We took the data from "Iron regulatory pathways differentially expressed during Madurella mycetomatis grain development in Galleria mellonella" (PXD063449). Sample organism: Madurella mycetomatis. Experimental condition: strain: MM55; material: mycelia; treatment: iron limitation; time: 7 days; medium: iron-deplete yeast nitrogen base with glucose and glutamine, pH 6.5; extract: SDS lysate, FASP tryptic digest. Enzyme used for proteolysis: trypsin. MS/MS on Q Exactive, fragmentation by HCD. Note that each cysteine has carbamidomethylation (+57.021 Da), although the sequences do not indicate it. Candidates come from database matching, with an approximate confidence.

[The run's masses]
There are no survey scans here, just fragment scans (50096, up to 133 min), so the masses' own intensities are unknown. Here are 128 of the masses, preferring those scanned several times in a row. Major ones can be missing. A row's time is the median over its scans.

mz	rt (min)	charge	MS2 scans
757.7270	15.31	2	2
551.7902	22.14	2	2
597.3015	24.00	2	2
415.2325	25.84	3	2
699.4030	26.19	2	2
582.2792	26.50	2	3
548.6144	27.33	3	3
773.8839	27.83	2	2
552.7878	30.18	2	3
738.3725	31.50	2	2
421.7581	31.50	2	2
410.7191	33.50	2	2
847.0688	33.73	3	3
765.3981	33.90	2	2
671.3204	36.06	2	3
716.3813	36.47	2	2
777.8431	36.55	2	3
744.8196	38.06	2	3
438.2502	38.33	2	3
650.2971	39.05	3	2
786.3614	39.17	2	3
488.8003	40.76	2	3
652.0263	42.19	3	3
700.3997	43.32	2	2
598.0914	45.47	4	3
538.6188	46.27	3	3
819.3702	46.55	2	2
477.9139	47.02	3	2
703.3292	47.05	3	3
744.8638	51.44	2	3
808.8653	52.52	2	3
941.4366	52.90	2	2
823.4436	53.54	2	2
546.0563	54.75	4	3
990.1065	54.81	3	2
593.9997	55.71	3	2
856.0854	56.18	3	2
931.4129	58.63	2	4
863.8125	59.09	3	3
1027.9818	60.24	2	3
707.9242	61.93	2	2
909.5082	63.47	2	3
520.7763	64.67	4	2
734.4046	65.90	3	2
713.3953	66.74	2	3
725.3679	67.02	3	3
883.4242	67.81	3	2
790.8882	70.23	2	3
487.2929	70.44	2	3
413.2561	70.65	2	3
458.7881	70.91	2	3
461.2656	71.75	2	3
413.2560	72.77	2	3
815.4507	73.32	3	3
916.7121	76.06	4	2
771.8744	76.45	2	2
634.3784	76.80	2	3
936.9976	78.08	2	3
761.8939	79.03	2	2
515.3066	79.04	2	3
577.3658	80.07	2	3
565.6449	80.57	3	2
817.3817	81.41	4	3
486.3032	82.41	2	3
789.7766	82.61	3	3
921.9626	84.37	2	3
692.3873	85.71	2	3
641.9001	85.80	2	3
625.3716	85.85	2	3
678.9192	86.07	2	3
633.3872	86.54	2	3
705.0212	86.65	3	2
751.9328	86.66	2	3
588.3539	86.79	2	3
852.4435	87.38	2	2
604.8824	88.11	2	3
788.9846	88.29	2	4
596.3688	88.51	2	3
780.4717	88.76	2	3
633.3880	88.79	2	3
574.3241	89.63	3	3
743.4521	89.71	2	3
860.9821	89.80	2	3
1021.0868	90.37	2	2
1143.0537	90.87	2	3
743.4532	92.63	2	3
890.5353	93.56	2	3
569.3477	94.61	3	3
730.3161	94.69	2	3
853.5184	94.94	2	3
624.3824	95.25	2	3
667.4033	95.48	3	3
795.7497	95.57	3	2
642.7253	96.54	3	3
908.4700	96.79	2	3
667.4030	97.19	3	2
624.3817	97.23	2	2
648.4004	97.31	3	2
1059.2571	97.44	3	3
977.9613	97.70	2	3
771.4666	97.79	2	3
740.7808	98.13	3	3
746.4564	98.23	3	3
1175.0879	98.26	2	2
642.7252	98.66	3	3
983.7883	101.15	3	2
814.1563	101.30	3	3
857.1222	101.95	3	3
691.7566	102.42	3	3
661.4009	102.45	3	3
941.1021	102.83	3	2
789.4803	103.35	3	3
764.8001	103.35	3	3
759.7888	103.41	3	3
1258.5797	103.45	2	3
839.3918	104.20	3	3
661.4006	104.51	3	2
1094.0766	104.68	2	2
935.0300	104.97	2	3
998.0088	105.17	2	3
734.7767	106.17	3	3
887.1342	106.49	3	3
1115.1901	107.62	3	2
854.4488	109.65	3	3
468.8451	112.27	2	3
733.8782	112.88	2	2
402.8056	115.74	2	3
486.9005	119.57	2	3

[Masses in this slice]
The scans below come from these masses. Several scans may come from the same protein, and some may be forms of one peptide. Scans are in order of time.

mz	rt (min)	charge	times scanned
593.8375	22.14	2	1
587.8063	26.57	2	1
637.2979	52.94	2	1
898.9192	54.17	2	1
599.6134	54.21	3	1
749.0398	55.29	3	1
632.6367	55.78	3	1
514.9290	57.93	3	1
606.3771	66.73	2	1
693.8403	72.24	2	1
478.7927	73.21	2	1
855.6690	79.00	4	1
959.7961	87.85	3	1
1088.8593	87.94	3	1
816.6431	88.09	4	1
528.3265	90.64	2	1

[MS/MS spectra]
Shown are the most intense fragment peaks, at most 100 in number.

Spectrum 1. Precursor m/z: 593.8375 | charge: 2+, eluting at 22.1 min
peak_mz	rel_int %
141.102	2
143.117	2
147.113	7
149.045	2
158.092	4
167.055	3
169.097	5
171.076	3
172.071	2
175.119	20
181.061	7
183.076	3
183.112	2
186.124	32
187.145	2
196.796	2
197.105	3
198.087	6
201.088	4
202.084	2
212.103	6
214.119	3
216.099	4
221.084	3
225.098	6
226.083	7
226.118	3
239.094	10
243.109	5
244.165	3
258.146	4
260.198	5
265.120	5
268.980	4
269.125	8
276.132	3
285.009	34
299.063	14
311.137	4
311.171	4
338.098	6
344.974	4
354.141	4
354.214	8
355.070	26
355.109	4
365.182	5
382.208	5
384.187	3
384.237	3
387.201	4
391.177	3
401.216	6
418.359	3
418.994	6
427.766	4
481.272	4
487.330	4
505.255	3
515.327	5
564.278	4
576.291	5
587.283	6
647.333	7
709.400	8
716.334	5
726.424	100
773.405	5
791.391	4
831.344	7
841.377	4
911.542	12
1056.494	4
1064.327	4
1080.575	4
Likeliest peptide: GAFGKPNGIVAR
Certainty: firm, 99%
Fragment matches: y1-NH3 158.092; y1 175.119; int PNG 269.125; b3 276.132; b8++ 365.182; int PNGI 382.208; y8++ 427.766; y5 515.327; y7-NH3 709.400; y7 726.424; y9 911.542

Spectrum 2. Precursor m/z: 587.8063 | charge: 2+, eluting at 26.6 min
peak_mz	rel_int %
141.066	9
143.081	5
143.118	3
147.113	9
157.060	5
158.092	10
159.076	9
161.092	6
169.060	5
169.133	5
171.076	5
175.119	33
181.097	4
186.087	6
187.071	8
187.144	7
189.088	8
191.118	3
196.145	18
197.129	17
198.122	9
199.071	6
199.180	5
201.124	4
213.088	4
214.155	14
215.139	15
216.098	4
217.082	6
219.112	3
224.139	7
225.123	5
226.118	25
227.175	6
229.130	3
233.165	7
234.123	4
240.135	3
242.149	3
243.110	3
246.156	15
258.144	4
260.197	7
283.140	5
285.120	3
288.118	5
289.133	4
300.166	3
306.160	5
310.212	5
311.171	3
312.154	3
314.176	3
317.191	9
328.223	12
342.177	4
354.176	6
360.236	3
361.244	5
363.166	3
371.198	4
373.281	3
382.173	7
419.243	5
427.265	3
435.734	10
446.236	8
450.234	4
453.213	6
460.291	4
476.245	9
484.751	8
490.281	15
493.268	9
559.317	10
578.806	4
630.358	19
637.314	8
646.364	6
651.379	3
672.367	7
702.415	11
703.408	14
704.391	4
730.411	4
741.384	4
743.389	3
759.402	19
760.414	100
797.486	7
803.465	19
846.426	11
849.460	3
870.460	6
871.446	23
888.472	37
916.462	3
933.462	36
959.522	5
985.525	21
Likeliest peptide: QLSSEALEAAR
Certainty: firm, 99%
Fragment matches: y1-NH3 158.092; y1 175.119; a2 214.155; b2-H2O 224.139; b2-NH3 225.123; y2-NH3 229.130; b2 242.149; y2 246.156; int SEA 288.118; y3-NH3 300.166; b3-H2O 311.171; b3-NH3 312.154; y3 317.191; y7-H2O++ 371.198; y4 446.236; y5 559.317; precursor-H2O++ 578.806; y6 630.358; y7-H2O 741.384; y7 759.402; y8 846.426; y9 933.462

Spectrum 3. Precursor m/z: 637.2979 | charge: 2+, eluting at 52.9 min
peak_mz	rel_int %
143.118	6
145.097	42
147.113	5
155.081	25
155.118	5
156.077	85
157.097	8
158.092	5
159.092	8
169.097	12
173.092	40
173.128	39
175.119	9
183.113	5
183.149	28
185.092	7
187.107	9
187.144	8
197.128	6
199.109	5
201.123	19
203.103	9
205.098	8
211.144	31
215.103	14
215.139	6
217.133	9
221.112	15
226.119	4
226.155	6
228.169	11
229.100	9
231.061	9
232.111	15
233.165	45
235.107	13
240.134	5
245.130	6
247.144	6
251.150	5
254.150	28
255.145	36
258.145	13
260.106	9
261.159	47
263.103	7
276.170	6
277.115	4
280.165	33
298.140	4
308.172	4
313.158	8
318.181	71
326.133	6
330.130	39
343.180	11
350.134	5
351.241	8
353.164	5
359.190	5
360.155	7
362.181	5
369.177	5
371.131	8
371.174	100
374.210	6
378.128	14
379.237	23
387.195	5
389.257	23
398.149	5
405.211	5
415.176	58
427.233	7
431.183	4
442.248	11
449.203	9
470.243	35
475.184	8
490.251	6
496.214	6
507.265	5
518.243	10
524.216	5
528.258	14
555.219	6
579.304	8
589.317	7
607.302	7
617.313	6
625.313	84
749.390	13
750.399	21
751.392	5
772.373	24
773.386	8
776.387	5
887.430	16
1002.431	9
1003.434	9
Likeliest peptide: ATVDDFPLCVH
Certainty: firm, 99%
Fragment matches: a2 145.097; b2-H2O 155.081; y1 156.077; b2 173.092; b3-H2O 254.150; y2 255.145; y5++ 313.158; int VDD 330.130; int DFP 360.155; b4-H2O 369.177; int PLC 371.174; int DDF 378.128; y3 415.176; int PLCV 470.243; int DDFP 475.184; int FPLC 518.243; y4 528.258; y5 625.313; y6 772.373; y8 1002.431; y8 iso1 1003.434

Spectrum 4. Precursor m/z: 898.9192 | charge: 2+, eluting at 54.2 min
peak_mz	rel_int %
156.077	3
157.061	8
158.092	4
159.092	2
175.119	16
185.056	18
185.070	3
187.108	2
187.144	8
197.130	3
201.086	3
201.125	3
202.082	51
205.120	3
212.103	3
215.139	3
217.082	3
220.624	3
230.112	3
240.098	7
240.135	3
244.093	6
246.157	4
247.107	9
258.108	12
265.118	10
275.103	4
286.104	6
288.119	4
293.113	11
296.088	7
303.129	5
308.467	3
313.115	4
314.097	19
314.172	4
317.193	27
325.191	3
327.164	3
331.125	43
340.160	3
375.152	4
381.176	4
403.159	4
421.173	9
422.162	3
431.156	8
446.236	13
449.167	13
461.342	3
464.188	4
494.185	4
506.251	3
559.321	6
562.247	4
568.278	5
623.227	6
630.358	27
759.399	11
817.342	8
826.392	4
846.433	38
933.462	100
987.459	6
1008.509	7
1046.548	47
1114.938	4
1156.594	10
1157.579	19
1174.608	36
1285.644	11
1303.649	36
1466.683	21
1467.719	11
Relative to scan 2, the neutral mass is about 622.23 Da heavier. Recurring here: scan 2's y2, y3, y4, y5, y6, y7, y8 and y9.
Likeliest peptide: SNEYEQLSSEALEAAR
Certainty: firm, 99%
Fragment matches: y1-NH3 158.092; y1 175.119; b2-NH3 185.056; int EA 201.086; int LS 201.125; b2 202.082; int SE 217.082; int EQ-CO 230.112; int EQ-H2O 240.098; int NE 244.093; y2 246.157; int EQ 258.108; int EY-CO 265.118; int EY-H2O 275.103; int SEA 288.119; int EY 293.113; a3 303.129; b3-H2O 313.115; b3-NH3 314.097; int EAL 314.172; y3 317.193; b3 331.125; int SSEA 375.152; int YEQ-H2O 403.159; int YEQ 421.173; y4 446.236; b4 494.185; y5 559.321; b5 623.227; y6 630.358; y7 759.399; y8 846.433; y9 933.462; y10 1046.548; y11-H2O 1156.594; y11-NH3 1157.579; y11 1174.608; y12-H2O 1285.644; y12 1303.649

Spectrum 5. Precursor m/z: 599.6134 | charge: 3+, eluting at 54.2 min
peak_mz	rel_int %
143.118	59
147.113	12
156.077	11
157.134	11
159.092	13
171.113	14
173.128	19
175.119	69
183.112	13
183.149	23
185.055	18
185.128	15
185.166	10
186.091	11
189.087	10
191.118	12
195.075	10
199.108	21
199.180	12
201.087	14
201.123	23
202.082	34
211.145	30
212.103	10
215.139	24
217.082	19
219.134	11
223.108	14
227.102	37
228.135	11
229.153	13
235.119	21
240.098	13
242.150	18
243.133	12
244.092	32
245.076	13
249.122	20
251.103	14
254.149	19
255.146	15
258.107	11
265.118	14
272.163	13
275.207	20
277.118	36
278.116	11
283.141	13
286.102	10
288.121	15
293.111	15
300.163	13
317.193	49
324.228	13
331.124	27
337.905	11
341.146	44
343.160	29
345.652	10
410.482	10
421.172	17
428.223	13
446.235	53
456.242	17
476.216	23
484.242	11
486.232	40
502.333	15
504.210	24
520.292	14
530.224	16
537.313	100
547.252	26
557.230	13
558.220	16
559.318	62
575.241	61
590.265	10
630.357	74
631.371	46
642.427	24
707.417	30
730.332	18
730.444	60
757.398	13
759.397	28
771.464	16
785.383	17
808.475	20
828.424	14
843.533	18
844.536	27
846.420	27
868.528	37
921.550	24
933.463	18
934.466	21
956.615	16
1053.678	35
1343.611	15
Same neutral mass as scan 4, in a different charge state and at about the same time. The peaks in common include that scan's y1, y3, y4, y5, y6, y7, y8 and y9.
Likeliest peptide: SNEYEQLSSEALEAAR
Certainty: firm, 99%
Fragment matches: y1 175.119; b2-NH3 185.055; b2 202.082; int SEA 288.121; y3-NH3 300.163; y3 317.193; b3 331.124; int YEQ 421.172; y4-H2O 428.223; y4 446.235; y5 559.318; y6 630.357; y7 759.397; y8-H2O 828.424; y8 846.420; y9 933.463; y9 iso1 934.466

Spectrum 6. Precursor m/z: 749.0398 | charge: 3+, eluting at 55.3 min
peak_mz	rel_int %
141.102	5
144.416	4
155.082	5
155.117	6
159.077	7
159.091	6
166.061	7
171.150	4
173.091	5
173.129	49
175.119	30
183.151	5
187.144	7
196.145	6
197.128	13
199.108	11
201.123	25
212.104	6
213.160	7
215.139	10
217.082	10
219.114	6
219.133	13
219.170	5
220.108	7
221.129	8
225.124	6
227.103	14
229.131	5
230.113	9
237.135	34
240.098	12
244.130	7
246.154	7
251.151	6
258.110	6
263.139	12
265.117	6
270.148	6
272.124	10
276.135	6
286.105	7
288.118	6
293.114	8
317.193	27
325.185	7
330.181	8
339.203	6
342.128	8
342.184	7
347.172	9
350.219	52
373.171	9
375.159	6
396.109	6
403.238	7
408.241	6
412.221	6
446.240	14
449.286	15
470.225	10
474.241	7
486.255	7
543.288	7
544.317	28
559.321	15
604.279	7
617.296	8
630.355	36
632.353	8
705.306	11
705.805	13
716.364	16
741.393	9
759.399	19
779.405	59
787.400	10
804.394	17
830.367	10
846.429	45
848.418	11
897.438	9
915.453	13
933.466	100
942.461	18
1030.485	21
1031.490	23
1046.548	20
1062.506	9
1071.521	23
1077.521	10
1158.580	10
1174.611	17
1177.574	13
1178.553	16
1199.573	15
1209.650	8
Compared with scan 4, this peptide measures about 448.27 Da heavier. Shared peaks include that scan's y4, y5, y6, y7, y8, y9, y10 and y11. Moved by the same mass: that scan's b3 to 779.405 (b7 here), b4 to 942.461 (b8 here), b5 to 1071.521 (b9 here).
Likeliest peptide: VHLVSNEYEQLSSEALEAAR
Certainty: firm, 99%
Fragment matches: int LS-CO 173.129; y1 175.119; int LS 201.123; int LV 213.160; int SE 217.082; y2-NH3 229.131; int EQ-CO 230.113; b2 237.135; int EQ-H2O 240.098; y2 246.154; int HL 251.151; int EQ 258.110; int EY-CO 265.117; int EAA 272.124; int SEA 288.118; int EY 293.114; y3 317.193; b3 350.219; y4 446.240; b4 449.286; y5 559.321; y6 630.355; b6-H2O 632.353; y7-H2O 741.393; y7 759.399; b7 779.405; y8 846.429; y9-H2O 915.453; y9 933.466; b8 942.461; y10 1046.548; b9 1071.521; y11 1174.611; b10 1199.573

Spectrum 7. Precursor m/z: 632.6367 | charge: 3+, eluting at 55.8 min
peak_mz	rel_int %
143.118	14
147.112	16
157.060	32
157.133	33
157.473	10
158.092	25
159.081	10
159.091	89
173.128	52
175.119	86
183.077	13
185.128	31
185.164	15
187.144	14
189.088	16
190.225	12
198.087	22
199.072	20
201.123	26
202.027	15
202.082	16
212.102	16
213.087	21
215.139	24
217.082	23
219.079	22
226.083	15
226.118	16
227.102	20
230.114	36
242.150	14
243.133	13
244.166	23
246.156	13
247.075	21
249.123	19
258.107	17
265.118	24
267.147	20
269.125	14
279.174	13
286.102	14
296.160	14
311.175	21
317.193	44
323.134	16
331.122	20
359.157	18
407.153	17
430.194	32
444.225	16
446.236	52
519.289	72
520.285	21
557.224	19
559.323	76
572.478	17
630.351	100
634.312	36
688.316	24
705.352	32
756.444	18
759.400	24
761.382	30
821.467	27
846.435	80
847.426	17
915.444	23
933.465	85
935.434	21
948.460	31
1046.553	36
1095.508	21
Relative to scan 4, this peptide measures about 99.06 Da heavier. The peaks in common include that scan's y3, y4, y5, y6, y7, y8, y9 and y10. Moved by the same mass: that scan's b3 to 430.194 (b4 here).
Likeliest peptide: VSNEYEQLSSEALEAAR
Certainty: firm, 99%
Fragment matches: y1-NH3 158.092; y1 175.119; y2 246.156; y3 317.193; int SNE 331.122; b4 430.194; y4 446.236; y5 559.323; y6 630.351; y7 759.400; y8 846.435; y9-H2O 915.444; y9 933.465; precursor++ 948.460; y10 1046.553

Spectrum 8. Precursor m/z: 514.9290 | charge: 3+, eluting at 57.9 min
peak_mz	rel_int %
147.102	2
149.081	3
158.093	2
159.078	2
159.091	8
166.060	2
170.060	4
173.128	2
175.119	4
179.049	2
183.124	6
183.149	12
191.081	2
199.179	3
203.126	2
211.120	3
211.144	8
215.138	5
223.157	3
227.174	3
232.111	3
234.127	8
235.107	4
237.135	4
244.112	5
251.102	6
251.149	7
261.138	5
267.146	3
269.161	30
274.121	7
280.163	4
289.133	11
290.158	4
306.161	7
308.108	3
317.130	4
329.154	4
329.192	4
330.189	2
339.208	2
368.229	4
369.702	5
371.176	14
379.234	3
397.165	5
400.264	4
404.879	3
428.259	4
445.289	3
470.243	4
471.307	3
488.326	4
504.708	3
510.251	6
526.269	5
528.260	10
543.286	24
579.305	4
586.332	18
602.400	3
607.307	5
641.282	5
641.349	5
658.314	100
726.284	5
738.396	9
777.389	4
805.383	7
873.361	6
Likeliest peptide: RATVDDFPLCVHL
Certainty: firm, 99%
Fragment matches: int PL-CO 183.149; b2-NH3 211.120; int PL 211.144; int VH 237.135; y2-H2O 251.149; y2 269.161; int LC 274.121; b3 329.192; y3 368.229; y6++ 369.702; int PLC 371.176; int CVH 397.165; a4 400.264; b4 428.259; int PLCV 470.243; y4-H2O 510.251; y4 528.260; b5 543.286; b6-NH3 641.282; y5 641.349; b6 658.314; y6 738.396; a7 777.389; b7 805.383

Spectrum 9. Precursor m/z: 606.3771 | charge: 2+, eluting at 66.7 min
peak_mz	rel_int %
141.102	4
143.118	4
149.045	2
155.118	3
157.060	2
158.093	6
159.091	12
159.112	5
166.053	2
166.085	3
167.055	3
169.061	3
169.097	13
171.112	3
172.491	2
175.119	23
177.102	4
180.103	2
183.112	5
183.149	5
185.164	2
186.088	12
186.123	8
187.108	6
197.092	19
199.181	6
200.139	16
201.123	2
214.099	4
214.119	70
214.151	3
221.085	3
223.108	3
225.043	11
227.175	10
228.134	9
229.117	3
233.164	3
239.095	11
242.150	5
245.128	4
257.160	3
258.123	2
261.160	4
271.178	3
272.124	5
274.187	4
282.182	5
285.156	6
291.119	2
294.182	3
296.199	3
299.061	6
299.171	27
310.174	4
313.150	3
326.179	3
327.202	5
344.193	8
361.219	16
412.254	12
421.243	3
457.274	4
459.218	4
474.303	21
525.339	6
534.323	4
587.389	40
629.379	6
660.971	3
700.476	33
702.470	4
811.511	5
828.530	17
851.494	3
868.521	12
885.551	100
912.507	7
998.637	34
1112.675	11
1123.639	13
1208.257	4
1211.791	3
Likeliest peptide: VNIGQILISVR
Certainty: firm, 99%
Fragment matches: int IG-CO 143.118; y1-NH3 158.093; int SV-CO 159.112; int SV-H2O 169.097; int IG 171.112; y1 175.119; int IS-H2O 183.112; int GQ 186.088; a2 186.123; int SV 187.108; b2-NH3 197.092; int IL-CO 199.181; int NI-CO 200.139; int IS 201.123; b2 214.119; int IL 227.175; int NI 228.134; int QI 242.150; y2-NH3 257.160; y2 274.187; int NIG 285.156; int IGQ 299.171; b3-NH3 310.174; b3 327.202; y3-NH3 344.193; y3 361.219; int IGQI 412.254; y4-NH3 457.274; y4 474.303; y5 587.389; y6 700.476; y7-NH3 811.511; y7 828.530; y8-NH3 868.521; y8 885.551; y9 998.637; y10 1112.675

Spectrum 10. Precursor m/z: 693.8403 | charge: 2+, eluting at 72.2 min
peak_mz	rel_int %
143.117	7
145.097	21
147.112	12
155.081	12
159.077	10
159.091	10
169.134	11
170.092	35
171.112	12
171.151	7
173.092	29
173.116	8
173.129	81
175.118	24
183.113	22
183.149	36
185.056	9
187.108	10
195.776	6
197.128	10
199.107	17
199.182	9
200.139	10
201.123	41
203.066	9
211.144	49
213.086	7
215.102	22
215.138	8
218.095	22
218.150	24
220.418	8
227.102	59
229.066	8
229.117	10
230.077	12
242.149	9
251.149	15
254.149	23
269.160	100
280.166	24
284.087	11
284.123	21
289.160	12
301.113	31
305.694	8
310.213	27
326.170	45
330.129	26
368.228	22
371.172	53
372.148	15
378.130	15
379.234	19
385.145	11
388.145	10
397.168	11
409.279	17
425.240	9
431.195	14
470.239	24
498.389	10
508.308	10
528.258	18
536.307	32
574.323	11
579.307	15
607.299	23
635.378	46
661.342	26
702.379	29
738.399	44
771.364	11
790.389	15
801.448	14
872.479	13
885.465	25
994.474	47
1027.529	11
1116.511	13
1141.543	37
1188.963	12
Relative to scan 3, this peptide measures about 113.08 Da heavier. Recurring here: that scan's b2. Moved by the same mass: that scan's y1 to 269.160 (y2 here), y2 to 368.228 (y3 here), y3 to 528.258 (y4 here), y5 to 738.399 (y6 here), y6 to 885.465 (y7 here).
Likeliest peptide: ATVDDFPLCVHL
Certainty: firm, 99%
Fragment matches: a2 145.097; b2-H2O 155.081; b2 173.092; y2-H2O 251.149; b3-H2O 254.149; y2 269.160; y3 368.228; y4 528.258; y6 738.399; y7 885.465

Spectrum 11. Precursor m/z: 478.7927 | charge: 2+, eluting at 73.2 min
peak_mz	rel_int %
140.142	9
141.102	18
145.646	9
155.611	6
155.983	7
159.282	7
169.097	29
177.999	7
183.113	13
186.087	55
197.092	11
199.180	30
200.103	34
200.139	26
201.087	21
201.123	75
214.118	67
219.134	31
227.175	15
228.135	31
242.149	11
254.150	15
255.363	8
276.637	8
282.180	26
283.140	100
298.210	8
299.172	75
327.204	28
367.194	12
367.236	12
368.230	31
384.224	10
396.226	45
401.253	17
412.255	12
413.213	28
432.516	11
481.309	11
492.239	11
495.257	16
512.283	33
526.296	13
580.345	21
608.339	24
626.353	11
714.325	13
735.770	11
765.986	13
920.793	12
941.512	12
Compared with scan 9, the neutral mass is about 255.17 Da lighter. Shared peaks include that scan's b2 and b3. Shifted by that mass: scan 9's y4 to 219.134 (y2 here).
Likeliest peptide: VNIGQILIS
Certainty: firm, 99%
Fragment matches: b2-NH3 197.092; y2-H2O 201.123; b2 214.118; y2 219.134; int IGQ 299.172; b3 327.204; b4-NH3 367.194; b4 384.224; int IGQI 412.255; int NIGQ 413.213; b5-NH3 495.257; b5 512.283; b6-NH3 608.339

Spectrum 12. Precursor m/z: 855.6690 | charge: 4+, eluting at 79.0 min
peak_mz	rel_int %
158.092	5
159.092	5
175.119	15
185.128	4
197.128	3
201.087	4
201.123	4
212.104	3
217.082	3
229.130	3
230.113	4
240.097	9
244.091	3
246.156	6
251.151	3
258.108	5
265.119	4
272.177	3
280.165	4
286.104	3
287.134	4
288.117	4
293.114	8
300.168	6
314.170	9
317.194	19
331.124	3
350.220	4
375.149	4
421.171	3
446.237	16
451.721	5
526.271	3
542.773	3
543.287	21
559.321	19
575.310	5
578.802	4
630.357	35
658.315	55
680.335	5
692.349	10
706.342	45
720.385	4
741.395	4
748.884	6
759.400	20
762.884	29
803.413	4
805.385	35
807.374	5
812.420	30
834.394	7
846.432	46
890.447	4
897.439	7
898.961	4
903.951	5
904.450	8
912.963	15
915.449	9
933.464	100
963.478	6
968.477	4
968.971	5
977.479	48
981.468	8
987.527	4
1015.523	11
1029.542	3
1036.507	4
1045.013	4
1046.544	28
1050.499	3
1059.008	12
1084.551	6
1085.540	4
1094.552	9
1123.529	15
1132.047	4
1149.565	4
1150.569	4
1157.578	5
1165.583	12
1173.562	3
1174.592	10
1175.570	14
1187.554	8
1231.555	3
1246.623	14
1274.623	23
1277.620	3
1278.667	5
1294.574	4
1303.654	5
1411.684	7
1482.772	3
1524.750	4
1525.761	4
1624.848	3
Against scan 6, this peptide measures about 1174.55 Da heavier. Recurring here: that scan's y4, y5, y6, y7, y8, y9, y10 and y11. Shifted by that mass: that scan's b2 to 1411.684 (b12 here), b3 to 1524.750 (b13 here).
Likeliest peptide: RATVDDFPLCVHLVSNEYEQLSSEALEAAR
Certainty: firm, 99%
Fragment matches: y1-NH3 158.092; y1 175.119; int AL 185.128; int EA 201.087; int TV 201.123; int SE 217.082; y2-NH3 229.130; int EQ-CO 230.113; int EQ-H2O 240.097; int NE 244.091; y2 246.156; int HL 251.151; int EQ 258.108; int EY-CO 265.119; y5++ 280.165; int SEA 288.117; int EY 293.114; y3-NH3 300.168; int EAL 314.170; y3 317.194; int SNE 331.124; int VHL 350.220; int SSEA 375.149; int YEQ 421.171; y4 446.237; b8++ 451.721; b5 543.287; y5 559.321; y11-H2O++ 578.802; y6 630.357; b6 658.315; b12++ 706.342; int PLCVHL 720.385; y7-H2O 741.395; y7 759.400; b13++ 762.884; b14-H2O++ 803.413; b7 805.385; b14++ 812.420; y8 846.432; b16-H2O++ 903.951; b16-NH3++ 904.450; b16++ 912.963; y9-H2O 915.449; y9 933.464; b17-H2O++ 968.477; b17-NH3++ 968.971; b17++ 977.479; a9 987.527; b9 1015.523; y10 1046.544; b18-NH3++ 1050.499; b18++ 1059.008; b19++ 1123.529; y11-NH3 1157.578; y11 1174.592; b20++ 1187.554; a11 1246.623; b11 1274.623; y12 1303.654; b12 1411.684; b13 1524.750; b13 iso1 1525.761

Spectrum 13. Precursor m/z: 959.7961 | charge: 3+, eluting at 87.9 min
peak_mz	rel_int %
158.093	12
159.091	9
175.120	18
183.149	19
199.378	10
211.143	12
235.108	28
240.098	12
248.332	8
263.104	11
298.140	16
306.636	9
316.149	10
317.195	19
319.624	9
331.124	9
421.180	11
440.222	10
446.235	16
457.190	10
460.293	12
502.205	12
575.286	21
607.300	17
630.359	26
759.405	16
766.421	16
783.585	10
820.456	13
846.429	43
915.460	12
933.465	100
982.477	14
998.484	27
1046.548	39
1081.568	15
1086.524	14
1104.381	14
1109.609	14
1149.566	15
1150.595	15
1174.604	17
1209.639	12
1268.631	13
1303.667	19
Relative to scan 12, this peptide measures about 542.28 Da lighter. Recurring here: scan 12's y4, y6, y7, y8, y9, y10, y11 and y12. Shifted by that mass: scan 12's b7 to 263.104 (b2 here), b13 to 982.477 (b8 here).
Likeliest peptide: DFPLCVHLVSNEYEQLSSEALEAAR
Certainty: firm, 99%
Fragment matches: y1-NH3 158.093; y1 175.120; int PL-CO 183.149; int PL 211.143; a2 235.108; b2 263.104; y3 317.195; int SNE 331.124; y4 446.235; int PLCVH 607.300; y6 630.359; y7 759.405; y8 846.429; y9-H2O 915.460; y9 933.465; b8 982.477; y10 1046.548; b9 1081.568; y11 1174.604; y12 1303.667

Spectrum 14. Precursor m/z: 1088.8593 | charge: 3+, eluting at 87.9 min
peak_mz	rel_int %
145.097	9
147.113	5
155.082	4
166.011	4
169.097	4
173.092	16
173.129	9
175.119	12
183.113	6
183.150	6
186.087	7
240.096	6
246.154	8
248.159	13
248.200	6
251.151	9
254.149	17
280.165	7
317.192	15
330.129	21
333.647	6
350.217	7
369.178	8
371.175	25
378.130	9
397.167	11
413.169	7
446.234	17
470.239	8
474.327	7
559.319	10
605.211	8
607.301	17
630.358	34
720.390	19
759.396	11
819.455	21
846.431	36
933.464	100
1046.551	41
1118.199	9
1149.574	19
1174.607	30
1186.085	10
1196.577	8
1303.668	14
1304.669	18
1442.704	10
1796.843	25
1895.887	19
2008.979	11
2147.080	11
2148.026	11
Likeliest peptide: ATVDDFPLCVHLVSNEYEQLSSEALEAAR selected as M+1
Certainty: firm, 99%
Fragment matches: a2 145.097; b2-H2O 155.082; b2 173.092; y1 175.119; y2 246.154; int HL 251.151; b3-H2O 254.149; y5++ 280.165; y3 317.192; int VDD 330.129; int VHL 350.217; b4-H2O 369.178; int PLC 371.175; int DDF 378.130; int CVH 397.167; y4 446.234; y5 559.319; int PLCVH 607.301; y6 630.358; int PLCVHL 720.390; y7 759.396; y8 846.431; y9 933.464; y10 1046.551; y11 1174.607; y12 1303.668; y12 iso1 1304.669; y16 1796.843; y17 1895.887; y18 2008.979

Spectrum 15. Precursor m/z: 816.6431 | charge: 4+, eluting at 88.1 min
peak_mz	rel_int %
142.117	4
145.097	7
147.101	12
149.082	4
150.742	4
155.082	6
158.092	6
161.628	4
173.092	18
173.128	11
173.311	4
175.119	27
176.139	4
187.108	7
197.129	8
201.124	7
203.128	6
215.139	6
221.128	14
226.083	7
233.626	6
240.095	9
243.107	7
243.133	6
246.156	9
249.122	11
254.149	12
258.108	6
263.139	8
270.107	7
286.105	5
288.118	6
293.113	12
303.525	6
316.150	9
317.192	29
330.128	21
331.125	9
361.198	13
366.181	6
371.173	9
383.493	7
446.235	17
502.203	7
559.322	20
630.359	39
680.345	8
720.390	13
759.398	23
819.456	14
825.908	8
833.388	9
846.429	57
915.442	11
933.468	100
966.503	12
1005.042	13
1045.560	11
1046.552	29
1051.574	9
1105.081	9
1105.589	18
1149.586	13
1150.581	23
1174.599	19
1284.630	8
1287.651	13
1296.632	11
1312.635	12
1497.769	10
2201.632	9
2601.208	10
Against scan 12, this peptide measures about 156.10 Da lighter. The peaks in common include that scan's y4, y5, y6, y7, y8, y9, y10 and y11.
Likeliest peptide: ATVDDFPLCVHLVSNEYEQLSSEALEAAR
Certainty: good, 90%
Fragment matches: a2 145.097; b2-H2O 155.082; y1-NH3 158.092; b2 173.092; int TV-CO 173.128; y1 175.119; int VS 187.108; int TV 201.124; int LE-CO 215.139; int EQ-H2O 240.095; int LE 243.133; y2 246.156; b3-H2O 254.149; int EQ 258.108; int SEA-H2O 270.107; int SEA 288.118; int EY 293.113; int TVD 316.150; y3 317.192; int VDD 330.128; int SNE 331.125; int PLC 371.173; y4 446.235; y5 559.322; y6 630.359; int PLCVHL 720.390; y7 759.398; b15-H2O++ 825.908; y8 846.429; y9-H2O 915.442; y9 933.468; y10 1046.552; y11 1174.599

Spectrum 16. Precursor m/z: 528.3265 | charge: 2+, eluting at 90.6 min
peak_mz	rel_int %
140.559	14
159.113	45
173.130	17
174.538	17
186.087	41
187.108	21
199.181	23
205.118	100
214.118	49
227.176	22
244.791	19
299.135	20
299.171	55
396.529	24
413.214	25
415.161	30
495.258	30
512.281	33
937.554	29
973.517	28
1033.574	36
Likeliest peptide: VNIGQILISV
Certainty: good, 85%
Fragment matches: y2-H2O 187.108; y2 205.118; b2 214.118; int IGQ 299.171; int NIGQ 413.214; b5-NH3 495.258; b5 512.281

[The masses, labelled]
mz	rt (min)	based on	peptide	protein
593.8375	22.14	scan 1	GAFGKPNGIVAR	Uncharacterized protein (A0A175W0T9)
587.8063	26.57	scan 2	QLSSEALEAAR	Uncharacterized protein (A0A175W0T9)
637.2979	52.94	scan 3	ATVDDFPLCVH	Uncharacterized protein (A0A175W0T9)
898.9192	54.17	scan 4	SNEYEQLSSEALEAAR	Uncharacterized protein (A0A175W0T9)
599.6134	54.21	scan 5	SNEYEQLSSEALEAAR	Uncharacterized protein (A0A175W0T9)
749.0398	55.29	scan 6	VHLVSNEYEQLSSEALEAAR	Uncharacterized protein (A0A175W0T9)
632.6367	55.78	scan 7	VSNEYEQLSSEALEAAR	Uncharacterized protein (A0A175W0T9)
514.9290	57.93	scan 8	RATVDDFPLCVHL	Uncharacterized protein (A0A175W0T9)
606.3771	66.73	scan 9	VNIGQILISVR	Uncharacterized protein (A0A175W0T9)
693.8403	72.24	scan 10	ATVDDFPLCVHL	Uncharacterized protein (A0A175W0T9)
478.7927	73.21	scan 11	VNIGQILIS	Uncharacterized protein (A0A175W0T9)
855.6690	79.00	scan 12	RATVDDFPLCVHLVSNEYEQLSSEALEAAR	Uncharacterized protein (A0A175W0T9)
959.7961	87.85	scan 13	DFPLCVHLVSNEYEQLSSEALEAAR	Uncharacterized protein (A0A175W0T9)
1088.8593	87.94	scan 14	ATVDDFPLCVHLVSNEYEQLSSEALEAAR selected as M+1	Uncharacterized protein (A0A175W0T9)
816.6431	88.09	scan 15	ATVDDFPLCVHLVSNEYEQLSSEALEAAR	Uncharacterized protein (A0A175W0T9)
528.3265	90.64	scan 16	VNIGQILISV	Uncharacterized protein (A0A175W0T9)

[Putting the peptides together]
- Scans 1, 2, 3, 4, 5, 6, 7, 8, 9, 10, 11, 12, 13, 14, 15 and 16: 14 peptides of Uncharacterized protein (MMYC01_205611, A0A175W0T9). These scans cover residues 40-69 and 117-139 of its 219 residues.